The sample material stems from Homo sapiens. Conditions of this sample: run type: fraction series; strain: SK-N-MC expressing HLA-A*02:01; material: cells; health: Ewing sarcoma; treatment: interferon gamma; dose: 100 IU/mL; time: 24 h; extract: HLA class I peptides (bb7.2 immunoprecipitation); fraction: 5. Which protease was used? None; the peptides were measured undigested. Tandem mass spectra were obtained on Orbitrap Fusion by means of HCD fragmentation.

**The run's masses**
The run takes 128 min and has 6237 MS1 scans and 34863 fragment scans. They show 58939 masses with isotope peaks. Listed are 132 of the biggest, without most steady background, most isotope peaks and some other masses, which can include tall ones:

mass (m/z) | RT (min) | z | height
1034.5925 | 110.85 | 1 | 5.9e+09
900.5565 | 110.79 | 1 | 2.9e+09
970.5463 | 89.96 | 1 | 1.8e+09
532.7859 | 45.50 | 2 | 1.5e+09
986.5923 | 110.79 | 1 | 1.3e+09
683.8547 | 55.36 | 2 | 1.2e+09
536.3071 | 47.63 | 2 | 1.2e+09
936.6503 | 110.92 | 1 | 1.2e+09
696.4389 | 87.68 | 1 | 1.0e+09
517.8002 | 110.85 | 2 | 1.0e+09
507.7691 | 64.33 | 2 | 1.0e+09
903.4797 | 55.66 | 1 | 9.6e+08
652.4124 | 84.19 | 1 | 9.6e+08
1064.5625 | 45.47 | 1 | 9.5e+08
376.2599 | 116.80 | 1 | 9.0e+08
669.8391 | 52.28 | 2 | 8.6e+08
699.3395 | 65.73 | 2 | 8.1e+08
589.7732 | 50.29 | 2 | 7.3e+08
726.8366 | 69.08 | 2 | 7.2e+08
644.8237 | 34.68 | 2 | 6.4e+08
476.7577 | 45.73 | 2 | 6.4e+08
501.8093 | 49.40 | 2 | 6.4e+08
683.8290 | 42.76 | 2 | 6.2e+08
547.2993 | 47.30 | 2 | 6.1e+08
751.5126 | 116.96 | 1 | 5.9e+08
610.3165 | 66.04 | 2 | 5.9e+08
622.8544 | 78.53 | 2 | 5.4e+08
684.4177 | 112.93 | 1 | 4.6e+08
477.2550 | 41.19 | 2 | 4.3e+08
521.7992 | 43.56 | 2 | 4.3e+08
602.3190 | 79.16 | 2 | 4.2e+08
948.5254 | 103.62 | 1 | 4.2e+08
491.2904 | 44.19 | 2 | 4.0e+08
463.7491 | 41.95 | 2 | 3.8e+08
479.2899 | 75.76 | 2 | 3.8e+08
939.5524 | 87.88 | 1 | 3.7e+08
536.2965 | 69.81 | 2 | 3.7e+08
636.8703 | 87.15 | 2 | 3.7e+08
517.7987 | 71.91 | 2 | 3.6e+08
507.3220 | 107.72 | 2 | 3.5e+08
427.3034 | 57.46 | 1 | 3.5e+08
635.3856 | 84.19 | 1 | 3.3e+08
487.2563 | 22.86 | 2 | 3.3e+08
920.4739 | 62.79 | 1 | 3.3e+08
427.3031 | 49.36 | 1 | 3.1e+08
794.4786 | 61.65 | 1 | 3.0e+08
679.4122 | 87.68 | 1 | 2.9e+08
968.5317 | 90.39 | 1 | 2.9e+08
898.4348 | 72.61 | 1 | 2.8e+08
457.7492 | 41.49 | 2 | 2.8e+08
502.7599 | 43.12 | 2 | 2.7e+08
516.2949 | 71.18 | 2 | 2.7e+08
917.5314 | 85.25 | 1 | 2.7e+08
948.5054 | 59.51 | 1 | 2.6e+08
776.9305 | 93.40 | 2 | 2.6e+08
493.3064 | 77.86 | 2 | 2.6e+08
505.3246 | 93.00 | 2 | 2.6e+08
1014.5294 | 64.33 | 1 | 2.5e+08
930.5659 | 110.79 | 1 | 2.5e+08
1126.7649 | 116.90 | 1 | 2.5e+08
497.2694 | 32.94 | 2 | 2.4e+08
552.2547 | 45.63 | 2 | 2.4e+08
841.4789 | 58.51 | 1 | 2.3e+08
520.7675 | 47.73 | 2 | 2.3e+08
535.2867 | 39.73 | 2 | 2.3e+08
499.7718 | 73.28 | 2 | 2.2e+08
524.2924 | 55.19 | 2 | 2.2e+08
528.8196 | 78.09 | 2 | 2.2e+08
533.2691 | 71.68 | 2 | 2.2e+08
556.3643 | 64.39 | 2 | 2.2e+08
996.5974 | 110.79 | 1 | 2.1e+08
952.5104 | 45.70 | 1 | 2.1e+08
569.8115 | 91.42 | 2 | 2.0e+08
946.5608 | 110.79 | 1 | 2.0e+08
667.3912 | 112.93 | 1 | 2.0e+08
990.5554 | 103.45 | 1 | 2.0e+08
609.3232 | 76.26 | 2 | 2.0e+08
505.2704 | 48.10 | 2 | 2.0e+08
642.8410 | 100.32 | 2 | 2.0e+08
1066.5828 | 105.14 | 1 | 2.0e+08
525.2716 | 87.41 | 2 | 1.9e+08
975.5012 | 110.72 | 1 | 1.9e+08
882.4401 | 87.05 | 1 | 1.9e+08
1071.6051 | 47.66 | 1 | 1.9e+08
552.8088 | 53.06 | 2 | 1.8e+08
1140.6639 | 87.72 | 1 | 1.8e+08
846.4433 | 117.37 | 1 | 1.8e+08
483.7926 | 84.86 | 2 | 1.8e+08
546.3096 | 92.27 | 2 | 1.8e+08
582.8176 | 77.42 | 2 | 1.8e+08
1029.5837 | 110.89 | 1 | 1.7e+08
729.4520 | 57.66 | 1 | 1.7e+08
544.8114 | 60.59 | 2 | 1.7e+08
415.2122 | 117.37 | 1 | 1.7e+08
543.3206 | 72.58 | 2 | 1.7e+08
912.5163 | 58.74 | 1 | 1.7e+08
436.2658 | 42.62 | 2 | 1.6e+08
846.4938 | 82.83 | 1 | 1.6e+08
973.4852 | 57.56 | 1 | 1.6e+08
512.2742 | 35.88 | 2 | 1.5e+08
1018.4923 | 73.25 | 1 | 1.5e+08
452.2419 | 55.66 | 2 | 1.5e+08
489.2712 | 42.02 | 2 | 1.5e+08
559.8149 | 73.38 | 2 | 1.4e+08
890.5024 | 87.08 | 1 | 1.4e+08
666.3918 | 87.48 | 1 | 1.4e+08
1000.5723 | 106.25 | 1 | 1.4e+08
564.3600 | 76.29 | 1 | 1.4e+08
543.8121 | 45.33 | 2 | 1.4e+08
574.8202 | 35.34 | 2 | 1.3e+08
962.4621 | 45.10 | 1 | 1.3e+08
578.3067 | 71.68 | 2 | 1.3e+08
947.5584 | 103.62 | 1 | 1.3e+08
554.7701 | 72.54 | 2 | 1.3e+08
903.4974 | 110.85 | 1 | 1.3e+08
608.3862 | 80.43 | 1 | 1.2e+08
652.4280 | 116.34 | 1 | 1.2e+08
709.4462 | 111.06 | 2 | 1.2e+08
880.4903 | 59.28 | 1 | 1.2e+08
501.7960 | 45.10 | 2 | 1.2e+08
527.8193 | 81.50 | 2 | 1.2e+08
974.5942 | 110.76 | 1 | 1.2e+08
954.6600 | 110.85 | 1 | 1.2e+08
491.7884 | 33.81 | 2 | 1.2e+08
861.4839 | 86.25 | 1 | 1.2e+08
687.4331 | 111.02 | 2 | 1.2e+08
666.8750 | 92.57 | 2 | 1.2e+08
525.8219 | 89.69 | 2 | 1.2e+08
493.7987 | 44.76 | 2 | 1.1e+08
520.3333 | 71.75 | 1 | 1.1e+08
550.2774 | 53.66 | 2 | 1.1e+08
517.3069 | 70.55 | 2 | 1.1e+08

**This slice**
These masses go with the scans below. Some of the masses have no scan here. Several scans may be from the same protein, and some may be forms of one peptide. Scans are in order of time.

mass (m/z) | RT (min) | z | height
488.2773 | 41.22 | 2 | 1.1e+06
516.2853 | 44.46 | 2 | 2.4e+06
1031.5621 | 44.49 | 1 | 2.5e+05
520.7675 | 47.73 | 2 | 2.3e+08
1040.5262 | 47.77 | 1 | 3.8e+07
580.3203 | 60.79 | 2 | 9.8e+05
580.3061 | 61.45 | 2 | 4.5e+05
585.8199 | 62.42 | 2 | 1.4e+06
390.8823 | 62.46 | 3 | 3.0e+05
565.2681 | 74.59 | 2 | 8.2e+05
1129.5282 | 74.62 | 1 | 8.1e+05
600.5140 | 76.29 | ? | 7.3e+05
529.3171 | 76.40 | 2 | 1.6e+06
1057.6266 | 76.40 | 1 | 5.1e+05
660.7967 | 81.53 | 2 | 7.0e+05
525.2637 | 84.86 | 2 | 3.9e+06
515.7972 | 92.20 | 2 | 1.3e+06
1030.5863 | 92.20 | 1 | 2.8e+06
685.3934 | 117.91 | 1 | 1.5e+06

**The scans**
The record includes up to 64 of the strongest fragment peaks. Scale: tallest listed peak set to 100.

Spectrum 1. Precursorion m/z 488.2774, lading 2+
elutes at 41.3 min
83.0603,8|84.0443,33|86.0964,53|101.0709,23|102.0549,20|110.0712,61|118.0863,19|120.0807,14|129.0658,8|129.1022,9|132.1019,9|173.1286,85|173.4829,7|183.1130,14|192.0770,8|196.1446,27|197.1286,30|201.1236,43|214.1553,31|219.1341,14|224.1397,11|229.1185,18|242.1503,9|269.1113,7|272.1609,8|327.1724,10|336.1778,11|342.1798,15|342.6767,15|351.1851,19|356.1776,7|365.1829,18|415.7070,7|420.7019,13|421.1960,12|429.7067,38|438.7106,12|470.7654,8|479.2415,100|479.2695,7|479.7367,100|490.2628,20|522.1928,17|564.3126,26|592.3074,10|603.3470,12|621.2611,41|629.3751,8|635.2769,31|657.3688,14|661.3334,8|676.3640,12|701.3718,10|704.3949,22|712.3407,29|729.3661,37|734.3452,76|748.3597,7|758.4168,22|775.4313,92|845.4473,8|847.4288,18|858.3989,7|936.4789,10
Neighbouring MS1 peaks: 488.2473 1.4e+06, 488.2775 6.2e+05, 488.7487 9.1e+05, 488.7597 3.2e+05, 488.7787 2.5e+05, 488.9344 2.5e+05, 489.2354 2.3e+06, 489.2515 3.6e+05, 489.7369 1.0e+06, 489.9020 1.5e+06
Fragment assignments: y1 +V (118.09); y4 +SER (490.26); y5 +L (603.35); y6 +T (704.39); y7 +A (775.43); b2 +TV (201.12); b3 +A (272.16); b2-H2O (183.11); a2 (173.13); parent-H2O++ (479.27); E-H2O immonium (84.04); L/I immonium (86.10); E immonium (102.05)
Sequences that fit:
1) TVATLSERV | 0.99
Protein: Trifunctional purine biosynthetic protein adenosine-3 (GART, P22102)

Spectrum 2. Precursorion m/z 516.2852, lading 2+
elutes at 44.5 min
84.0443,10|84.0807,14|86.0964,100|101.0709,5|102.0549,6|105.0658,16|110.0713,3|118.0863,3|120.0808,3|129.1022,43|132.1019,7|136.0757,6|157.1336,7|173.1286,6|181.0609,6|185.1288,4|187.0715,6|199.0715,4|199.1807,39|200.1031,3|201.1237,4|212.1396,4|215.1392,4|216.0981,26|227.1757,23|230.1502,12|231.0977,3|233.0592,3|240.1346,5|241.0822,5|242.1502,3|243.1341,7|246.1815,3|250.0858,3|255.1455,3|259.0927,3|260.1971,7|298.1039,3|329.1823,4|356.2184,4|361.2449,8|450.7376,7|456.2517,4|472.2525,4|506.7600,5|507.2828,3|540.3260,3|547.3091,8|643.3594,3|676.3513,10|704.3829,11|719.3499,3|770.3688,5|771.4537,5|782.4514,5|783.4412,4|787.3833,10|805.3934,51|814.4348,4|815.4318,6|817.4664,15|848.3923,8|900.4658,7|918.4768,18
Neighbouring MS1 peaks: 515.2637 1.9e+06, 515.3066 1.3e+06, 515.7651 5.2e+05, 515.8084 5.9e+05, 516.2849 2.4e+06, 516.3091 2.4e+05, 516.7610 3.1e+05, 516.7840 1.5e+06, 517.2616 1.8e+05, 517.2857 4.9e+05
Fragment assignments: y1 +I (132.10); y2 +K (260.20); y3 +T (361.24); y5 +GE (547.31); y6 +E (676.35); y7 +E (805.39); y8 +L (918.48); b2 +IL (227.18); b3 +E (356.22); b8 (900.47); b8++ (450.74); y7-H2O (787.38); a2 (199.18); parent-H2O++ (507.28); int EG (187.07); int TK-H2O (212.14); int LE-CO (215.14); int TK (230.15); int ET (231.10); int EE-H2O (241.08); int LE (243.13); int EE (259.09); E-H2O immonium (84.04); K-NH3 immonium (84.08); L/I immonium (86.10); E immonium (102.05)
Sequences that fit:
1) ILEEGETKI | 0.99
Protein: Disks large-associated protein 5 (DLGAP5, Q15398)

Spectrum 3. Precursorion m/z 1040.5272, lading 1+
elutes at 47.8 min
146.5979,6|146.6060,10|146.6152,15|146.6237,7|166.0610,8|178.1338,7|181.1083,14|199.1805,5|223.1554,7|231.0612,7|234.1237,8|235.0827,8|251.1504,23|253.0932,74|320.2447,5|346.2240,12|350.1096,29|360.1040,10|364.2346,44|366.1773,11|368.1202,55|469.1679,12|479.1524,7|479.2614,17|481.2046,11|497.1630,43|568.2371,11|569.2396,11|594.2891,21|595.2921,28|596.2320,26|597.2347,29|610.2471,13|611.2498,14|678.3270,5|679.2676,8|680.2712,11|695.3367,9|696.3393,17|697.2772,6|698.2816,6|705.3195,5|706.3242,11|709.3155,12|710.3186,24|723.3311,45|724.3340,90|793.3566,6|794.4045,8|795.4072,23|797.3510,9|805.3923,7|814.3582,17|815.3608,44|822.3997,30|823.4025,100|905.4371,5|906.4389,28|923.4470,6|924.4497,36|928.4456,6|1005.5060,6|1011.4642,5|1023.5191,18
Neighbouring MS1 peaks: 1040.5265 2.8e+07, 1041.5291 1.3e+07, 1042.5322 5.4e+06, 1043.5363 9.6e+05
Fragment assignments: y7 (814.36); b3 +ILH (364.23); b4 +D (479.26); b5 +D (594.29); b6 +E (723.33); b7 +V (822.40); b8 +T (923.45); b6-H2O (705.32); b8-H2O (905.44); a2 (199.18); a6 (695.34); a7 (794.40)
Sequences that fit:
1) ILHDDEVTV | 0.99
Protein: Large ribosomal subunit protein P1 (RPLP1, P05386)

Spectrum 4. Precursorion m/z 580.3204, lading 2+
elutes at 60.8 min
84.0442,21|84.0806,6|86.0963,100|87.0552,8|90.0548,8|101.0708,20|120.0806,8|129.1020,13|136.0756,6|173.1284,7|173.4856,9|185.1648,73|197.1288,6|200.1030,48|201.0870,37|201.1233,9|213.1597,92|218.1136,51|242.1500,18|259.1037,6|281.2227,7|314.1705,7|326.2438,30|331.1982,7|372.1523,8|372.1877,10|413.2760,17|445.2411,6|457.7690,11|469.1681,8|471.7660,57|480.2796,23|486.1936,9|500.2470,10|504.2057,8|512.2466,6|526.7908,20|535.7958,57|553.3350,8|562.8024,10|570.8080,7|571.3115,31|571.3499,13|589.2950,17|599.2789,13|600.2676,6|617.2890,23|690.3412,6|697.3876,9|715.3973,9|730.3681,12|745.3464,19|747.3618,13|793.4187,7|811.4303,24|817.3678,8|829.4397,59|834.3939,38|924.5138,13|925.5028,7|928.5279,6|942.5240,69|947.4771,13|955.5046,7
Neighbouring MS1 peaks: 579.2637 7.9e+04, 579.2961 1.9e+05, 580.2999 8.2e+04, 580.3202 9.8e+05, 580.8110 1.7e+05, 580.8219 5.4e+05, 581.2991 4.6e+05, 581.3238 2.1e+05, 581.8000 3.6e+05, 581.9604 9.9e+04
Fragment assignments: y1 +A (90.05); y2 +Q (218.11); y3 +L (331.20); y4 +N (445.24); y6 +GS (589.30); y7 +T (690.34); y8 +G (747.36); y9 +S (834.39); y10 +I (947.48); b2 +VL (213.16); b3 +I (326.24); b4 +S (413.28); b6 +GT (571.35); b8 +GS (715.40); b9 +N (829.44); b10 +L (942.52); y2-H2O (200.10); y2-NH3 (201.09); y3-NH3 (314.17); y9-NH3 (817.37); b6-H2O (553.34); b8-H2O (697.39); b9-H2O (811.43); b10-H2O (924.51); b10-NH3 (925.50); a2 (185.16); parent-H2O++ (571.31); int IS-CO (173.13); int IS (201.12); int LQ (242.15); int GSN (259.10); int GSNL (372.19); Q-NH3 immonium (84.04); L/I immonium (86.10); N immonium (87.06); Q immonium (101.07)
Sequences that fit:
1) VLISGTGSNLQA | 0.99
Protein: Trifunctional purine biosynthetic protein adenosine-3 (GART, P22102)

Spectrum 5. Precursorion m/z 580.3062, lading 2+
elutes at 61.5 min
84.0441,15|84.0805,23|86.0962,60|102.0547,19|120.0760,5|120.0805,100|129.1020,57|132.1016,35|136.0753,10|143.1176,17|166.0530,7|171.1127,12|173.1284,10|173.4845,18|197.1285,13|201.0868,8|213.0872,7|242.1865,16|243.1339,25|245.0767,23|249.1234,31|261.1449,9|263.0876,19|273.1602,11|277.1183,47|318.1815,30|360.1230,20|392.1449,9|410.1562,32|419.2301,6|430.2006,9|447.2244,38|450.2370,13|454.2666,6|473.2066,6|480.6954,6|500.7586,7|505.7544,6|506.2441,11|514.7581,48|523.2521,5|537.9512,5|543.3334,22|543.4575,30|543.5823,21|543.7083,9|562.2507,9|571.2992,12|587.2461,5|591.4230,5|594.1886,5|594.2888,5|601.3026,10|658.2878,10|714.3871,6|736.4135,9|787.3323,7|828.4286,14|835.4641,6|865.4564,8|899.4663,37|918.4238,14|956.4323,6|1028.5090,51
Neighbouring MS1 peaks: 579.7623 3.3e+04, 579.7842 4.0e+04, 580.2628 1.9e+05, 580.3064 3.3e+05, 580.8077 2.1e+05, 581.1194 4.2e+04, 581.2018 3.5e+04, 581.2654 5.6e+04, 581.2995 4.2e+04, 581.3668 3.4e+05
Fragment assignments: y1 +I (132.10); y2 +E (261.14); y8 (918.42); b2 +KL (242.19); b4 +PD (454.27); b5 +M[Oxidation] (601.30); b6 +L (714.39); b7 +N (828.43); b8 +A (899.47); b8++ (450.24); b9 +E (1028.51); b9++ (514.76); y2-H2O (243.13); b8-CH4SO (835.46); b9-H2O++ (505.75); b9-NH3++ (506.24); parent-H2O++ (571.30); int PDM[Oxidation] (360.12); int LPDM[Oxidation] (473.21); int PDM[Oxidation]LN (587.25); int PDM[Oxidation]LNA (658.29); E-H2O immonium (84.04); K-NH3 immonium (84.08); L/I immonium (86.10); E immonium (102.05)
Sequences that fit:
1) KLPDM[Oxidation]LNAEI | 0.99
Protein: U5 small nuclear ribonucleoprotein 200 kDa helicase (SNRNP200, O75643)

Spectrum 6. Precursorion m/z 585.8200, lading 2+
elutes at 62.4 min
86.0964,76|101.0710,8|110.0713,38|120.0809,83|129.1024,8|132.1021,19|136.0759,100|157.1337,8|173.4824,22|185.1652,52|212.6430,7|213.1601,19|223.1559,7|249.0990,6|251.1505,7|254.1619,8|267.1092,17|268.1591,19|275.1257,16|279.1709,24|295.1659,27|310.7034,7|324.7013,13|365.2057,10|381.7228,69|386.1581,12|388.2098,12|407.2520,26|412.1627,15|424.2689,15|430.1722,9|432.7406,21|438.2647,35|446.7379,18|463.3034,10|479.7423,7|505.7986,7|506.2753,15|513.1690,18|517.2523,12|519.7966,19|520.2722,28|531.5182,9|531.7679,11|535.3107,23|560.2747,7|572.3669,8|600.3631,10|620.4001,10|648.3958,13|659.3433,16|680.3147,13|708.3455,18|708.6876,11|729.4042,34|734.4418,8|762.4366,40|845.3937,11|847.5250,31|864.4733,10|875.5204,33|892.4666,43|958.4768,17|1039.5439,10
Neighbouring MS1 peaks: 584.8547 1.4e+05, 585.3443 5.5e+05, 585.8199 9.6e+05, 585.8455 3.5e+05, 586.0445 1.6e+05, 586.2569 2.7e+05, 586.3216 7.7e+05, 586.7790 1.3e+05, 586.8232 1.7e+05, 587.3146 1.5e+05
Fragment assignments: y1 +L (132.10); y2 +F (279.17); y6 (845.39); y7 +L (958.48); y7++ (479.74); b2 +VI (213.16); b4 +LH (463.30); b5 +H (600.36); b6 +E (729.40); b6++ (365.21); b7 +Y (892.47); b7++ (446.74); b8 +F (1039.54); b8++ (520.27); a2 (185.17); a5 (572.37); a7 (864.47); int LH-CO (223.16); int HE-H2O (249.10); int LH (251.15); int HE (267.11); int HH (275.13); int LHH (388.21); int HEY-H2O (412.16); int HEY (430.17); int LHHE (517.25); L/I immonium (86.10); H immonium (110.07); F immonium (120.08); Y immonium (136.08)
Sequences that fit:
1) VILHHEYFL | 0.99
Protein: U5 small nuclear ribonucleoprotein 200 kDa helicase (SNRNP200, O75643)
Likely co-fragmented peptide: RLHQINIYL, 2+, precursor 585.34. Ions: y2 (295.17); b3 (407.25); b4 (535.31); b5 (648.40); b6 (762.44); b7 (875.52)

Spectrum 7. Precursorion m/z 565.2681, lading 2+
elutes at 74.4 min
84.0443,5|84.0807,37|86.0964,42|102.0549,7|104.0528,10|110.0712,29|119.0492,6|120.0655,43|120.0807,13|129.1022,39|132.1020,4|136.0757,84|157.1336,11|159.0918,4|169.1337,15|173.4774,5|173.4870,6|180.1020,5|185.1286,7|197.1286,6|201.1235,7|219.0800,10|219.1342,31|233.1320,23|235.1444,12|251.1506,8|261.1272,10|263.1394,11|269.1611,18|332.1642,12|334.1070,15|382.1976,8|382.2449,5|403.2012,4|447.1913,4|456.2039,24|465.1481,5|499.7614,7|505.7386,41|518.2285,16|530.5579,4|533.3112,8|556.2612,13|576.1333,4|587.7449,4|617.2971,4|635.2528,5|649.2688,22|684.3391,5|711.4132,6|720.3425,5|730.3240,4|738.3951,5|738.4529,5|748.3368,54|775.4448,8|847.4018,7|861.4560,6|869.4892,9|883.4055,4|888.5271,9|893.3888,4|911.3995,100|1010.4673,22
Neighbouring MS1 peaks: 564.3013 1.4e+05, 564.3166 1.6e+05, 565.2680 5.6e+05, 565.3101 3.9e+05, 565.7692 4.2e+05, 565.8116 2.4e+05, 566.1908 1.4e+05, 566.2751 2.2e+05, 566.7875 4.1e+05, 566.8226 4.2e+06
Fragment assignments: y1 +T (120.07); y2 +V (219.13); y3 +Y (382.20); b2 +AL (185.13); b3 +M[Oxidation] (332.16); b4 +A (403.20); b5 +D (518.23); b6 +M (649.27); b7 +V (748.34); b8 +Y (911.40); b9 +V (1010.47); y1-H2O (102.05); y2-H2O (201.12); b7-CH4SO (684.34); b7-H2O (730.32); b8-CH4SO (847.40); b8-H2O (893.39); a2 (157.13); a7 (720.34); a8 (883.41); parent-H2O++ (556.26); int M[Oxidation]A (219.08); int LM[Oxidation]-CO (233.13); int VY-CO (235.14); int LM[Oxidation] (261.13); int VY (263.14); int M[Oxidation]AD (334.11); int LM[Oxidation]AD (447.19); int M[Oxidation]ADM (465.15); L/I immonium (86.10); M immonium (104.05); Y immonium (136.08)
Sequences that fit:
1) ALM[Oxidation]ADMVYVT | 0.99
Protein: U5 small nuclear ribonucleoprotein 200 kDa helicase (SNRNP200, O75643)

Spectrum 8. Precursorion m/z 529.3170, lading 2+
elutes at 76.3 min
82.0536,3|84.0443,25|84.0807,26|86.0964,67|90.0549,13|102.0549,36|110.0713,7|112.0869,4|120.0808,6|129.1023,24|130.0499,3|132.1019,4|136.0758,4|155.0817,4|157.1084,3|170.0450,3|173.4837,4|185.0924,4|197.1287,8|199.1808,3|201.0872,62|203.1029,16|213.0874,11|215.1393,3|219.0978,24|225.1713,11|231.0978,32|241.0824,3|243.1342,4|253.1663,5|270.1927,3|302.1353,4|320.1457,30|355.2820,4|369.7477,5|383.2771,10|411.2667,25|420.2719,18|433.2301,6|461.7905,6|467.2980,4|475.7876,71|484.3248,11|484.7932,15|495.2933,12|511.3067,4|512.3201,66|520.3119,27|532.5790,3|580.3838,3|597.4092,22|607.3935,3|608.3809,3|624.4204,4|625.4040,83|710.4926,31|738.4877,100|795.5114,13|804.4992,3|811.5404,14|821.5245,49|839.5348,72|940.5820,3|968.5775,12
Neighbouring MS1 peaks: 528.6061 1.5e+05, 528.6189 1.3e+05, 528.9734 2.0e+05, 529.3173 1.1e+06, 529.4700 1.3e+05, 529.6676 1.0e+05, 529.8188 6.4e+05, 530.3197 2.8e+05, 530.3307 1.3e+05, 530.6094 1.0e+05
Fragment assignments: y1 +A (90.05); y2 +E (219.10); y3 +T (320.15); y4 +L (433.23); b2 +RI (270.19); b3 +I (383.28); b4 +E (512.32); b5 +L (625.40); b6 +L (738.49); b6++ (369.75); b7 +T (839.53); b7++ (420.27); b8 +E (968.58); b8++ (484.79); y2-H2O (201.09); y3-H2O (302.14); b2-NH3 (253.17); b4-NH3 (495.29); b5-H2O (607.39); b5-NH3 (608.38); b7-H2O (821.52); b7-H2O++ (411.27); b8-H2O++ (475.79); a3 (355.28); a4 (484.32); a5 (597.41); a6 (710.49); a7 (811.54); a8 (940.58); parent-H2O++ (520.31); int LT-H2O (197.13); int TE-CO (203.10); int TE-H2O (213.09); int LT (215.14); int TE (231.10); int IE (243.13); E-H2O immonium (84.04); L/I immonium (86.10); E immonium (102.05); R-NH3 immonium (112.09)
Sequences that fit:
1) RIIELLTEA | 0.99
Protein: Amyloid-beta A4 precursor protein-binding family A member 3 (APBA3, O96018)

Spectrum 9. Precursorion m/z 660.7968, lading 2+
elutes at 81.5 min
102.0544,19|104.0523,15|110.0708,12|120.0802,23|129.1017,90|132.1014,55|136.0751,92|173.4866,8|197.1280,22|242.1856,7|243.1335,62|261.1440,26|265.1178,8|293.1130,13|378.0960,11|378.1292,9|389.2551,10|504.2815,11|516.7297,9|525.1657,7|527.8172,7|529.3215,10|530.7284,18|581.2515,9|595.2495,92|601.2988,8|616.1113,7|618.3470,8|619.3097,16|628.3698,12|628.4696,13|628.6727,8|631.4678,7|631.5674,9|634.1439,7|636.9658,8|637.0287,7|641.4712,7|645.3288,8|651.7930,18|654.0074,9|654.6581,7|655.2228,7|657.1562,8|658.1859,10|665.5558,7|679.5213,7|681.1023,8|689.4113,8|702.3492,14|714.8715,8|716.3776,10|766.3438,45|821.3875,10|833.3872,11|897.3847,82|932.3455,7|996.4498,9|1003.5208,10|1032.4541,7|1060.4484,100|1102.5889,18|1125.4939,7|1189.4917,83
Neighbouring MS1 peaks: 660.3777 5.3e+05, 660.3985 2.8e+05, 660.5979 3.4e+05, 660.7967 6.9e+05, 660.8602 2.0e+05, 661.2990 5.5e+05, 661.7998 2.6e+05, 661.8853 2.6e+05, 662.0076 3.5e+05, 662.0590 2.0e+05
Fragment assignments: y1 +L (132.10); y2 +E (261.14); y7 (932.35); b2 +KL (242.19); b3 +F (389.26); b4 +D (504.28); b5 +D (619.31); b6 +M[Oxidation] (766.34); b7 +M (897.38); b8 +Y (1060.45); b8++ (530.73); b9 +E (1189.49); b9++ (595.25); y2-H2O (243.13); b5-H2O (601.30); b6-CH4SO (702.35); b7-CH4SO (833.39); b8-CH4SO (996.45); b9-CH4SO (1125.49); a8 (1032.45); parent-H2O++ (651.79); int YE-CO (265.12); int YE (293.11); int DDM[Oxidation] (378.10); int FDD (378.13); int FDDM[Oxidation] (525.17); E immonium (102.05); M immonium (104.05); F immonium (120.08); Y immonium (136.08)
Sequences that fit:
1) KLFDDM[Oxidation]MYEL | 0.98
Protein: FIGNL1-interacting regulator of recombination and mitosis (FIRRM, Q9NSG2)

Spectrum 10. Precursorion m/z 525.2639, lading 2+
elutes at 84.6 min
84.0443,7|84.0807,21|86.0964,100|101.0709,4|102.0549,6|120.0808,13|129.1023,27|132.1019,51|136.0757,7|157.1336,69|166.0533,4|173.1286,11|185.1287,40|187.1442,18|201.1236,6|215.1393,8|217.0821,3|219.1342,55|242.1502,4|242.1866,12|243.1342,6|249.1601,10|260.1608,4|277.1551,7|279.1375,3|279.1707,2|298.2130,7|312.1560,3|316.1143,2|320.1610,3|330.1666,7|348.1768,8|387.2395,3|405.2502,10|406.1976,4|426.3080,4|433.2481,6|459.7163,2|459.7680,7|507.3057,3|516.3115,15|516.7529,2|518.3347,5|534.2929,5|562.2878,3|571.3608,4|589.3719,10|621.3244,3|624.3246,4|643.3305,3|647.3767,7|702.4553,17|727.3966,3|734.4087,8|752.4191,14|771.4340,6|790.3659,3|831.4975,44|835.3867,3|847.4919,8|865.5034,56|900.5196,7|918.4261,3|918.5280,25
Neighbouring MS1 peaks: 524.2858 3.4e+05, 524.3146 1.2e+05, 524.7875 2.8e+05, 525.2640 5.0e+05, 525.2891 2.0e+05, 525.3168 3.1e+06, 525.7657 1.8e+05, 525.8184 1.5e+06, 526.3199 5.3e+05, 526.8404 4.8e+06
Fragment assignments: y1 +L (132.10); y2 +Q (260.16); b2 +TV (201.12); b3 +E (330.17); b7 (790.37); b8 +Q (918.43); y2-H2O (242.15); y2-NH3 (243.13); b3-H2O (312.16); a2 (173.13); parent-NH3++ (516.75); E-H2O immonium (84.04); L/I immonium (86.10); Q immonium (101.07); E immonium (102.05)
Sequences that fit:
1) TVEDIMTQL | 0.50
2) TLAEDLM[Oxidation]QL | 0.10
3) none of these | 0.40
The evidence is split between these peptides.
Likely co-fragmented peptide: AILKYIESL, 2+, precursor 525.32. Ions: b2 (185.13); y2 (219.13); b3 (298.21); y3 (348.18); b4 (426.31); b5 (589.37); y5 (624.32); b6 (702.46); y6 (752.42); b7 (831.50); y7 (865.50); b8 (918.53)

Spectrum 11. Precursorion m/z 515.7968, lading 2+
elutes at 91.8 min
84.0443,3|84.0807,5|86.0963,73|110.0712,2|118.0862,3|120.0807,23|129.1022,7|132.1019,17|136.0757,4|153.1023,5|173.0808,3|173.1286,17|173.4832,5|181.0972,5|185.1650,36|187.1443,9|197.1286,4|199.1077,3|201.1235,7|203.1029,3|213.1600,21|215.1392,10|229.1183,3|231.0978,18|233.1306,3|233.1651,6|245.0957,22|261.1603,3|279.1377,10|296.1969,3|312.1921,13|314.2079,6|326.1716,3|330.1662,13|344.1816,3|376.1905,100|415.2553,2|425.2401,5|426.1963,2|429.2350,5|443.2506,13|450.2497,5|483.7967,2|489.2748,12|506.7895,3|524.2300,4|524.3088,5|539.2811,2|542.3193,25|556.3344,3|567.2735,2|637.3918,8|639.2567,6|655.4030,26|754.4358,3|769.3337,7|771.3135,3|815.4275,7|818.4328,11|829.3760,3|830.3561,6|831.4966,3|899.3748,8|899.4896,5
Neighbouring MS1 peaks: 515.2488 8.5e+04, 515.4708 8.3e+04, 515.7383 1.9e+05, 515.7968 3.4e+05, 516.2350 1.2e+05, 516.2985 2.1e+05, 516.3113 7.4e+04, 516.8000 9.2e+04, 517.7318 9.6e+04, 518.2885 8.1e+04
Fragment assignments: y1 +L (132.10); y2 +M[Oxidation] (279.14); y3 +P (376.19); y4 +I (489.27); y7 +TEV (818.43); b2 +VI (213.16); b3 +T (314.21); b4 +E (443.25); b5 +V (542.32); b6 +I (655.40); b8 +PM[Oxidation] (899.49); y2-CH4SO (215.14); y3-CH4SO (312.19); y7-CH4SO (754.44); b3-H2O (296.20); b4-H2O (425.24); b5-H2O (524.31); b6-H2O (637.39); a2 (185.17); a4 (415.26); parent-CH4SO++ (483.80); parent-H2O++ (506.79); int EV-CO (201.12); int TE-CO (203.10); int EV (229.12); int TE (231.10); int PM[Oxidation] (245.10); int ITE-H2O (326.17); int TEV (330.17); int ITE (344.18); E-H2O immonium (84.04); L/I immonium (86.10)
Sequences that fit:
1) VITEVIPM[Oxidation]L | 0.99
Protein: Syntaxin-binding protein 5 (STXBP5, Q5T5C0)

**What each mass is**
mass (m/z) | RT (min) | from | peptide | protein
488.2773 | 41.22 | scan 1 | TVATLSERV | GART
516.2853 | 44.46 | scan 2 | ILEEGETKI | DLGAP5
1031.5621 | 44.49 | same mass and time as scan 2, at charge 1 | ILEEGETKI | DLGAP5
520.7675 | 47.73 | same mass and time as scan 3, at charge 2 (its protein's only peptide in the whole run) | ILHDDEVTV | RPLP1 (rests on one peptide)
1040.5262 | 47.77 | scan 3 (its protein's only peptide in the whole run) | ILHDDEVTV | RPLP1 (rests on one peptide)
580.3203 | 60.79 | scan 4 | VLISGTGSNLQA | GART
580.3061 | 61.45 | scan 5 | KLPDM[Oxidation]LNAEI | SNRNP200
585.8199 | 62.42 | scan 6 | VILHHEYFL | SNRNP200
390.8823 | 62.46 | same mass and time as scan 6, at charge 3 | VILHHEYFL | SNRNP200
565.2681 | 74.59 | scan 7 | ALM[Oxidation]ADMVYVT | SNRNP200
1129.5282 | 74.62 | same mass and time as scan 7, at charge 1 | ALM[Oxidation]ADMVYVT | SNRNP200
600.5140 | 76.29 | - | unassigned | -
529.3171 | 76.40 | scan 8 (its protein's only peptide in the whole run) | RIIELLTEA | APBA3 (rests on one peptide)
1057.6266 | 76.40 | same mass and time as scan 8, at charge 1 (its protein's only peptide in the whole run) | RIIELLTEA | APBA3 (rests on one peptide)
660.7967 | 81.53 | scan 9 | KLFDDM[Oxidation]MYEL | FIRRM
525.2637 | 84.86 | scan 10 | TVEDIMTQL (uncertain) | -
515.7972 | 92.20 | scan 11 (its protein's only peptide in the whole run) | VITEVIPM[Oxidation]L | STXBP5 (rests on one peptide)
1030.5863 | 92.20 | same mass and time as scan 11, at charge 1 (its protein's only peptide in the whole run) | VITEVIPM[Oxidation]L | STXBP5 (rests on one peptide)
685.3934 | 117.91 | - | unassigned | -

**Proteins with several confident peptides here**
- Scans 1 and 4: 2 peptides of Trifunctional purine biosynthetic protein adenosine-3 (GART, P22102). These scans cover residues 812-823 and 968-976 of its 1010 residues.
- Scans 5, 6 and 7: 3 peptides of U5 small nuclear ribonucleoprotein 200 kDa helicase (SNRNP200, O75643). These scans cover residues 896-905, 1076-1085 and 1232-1240 of its 2136 residues.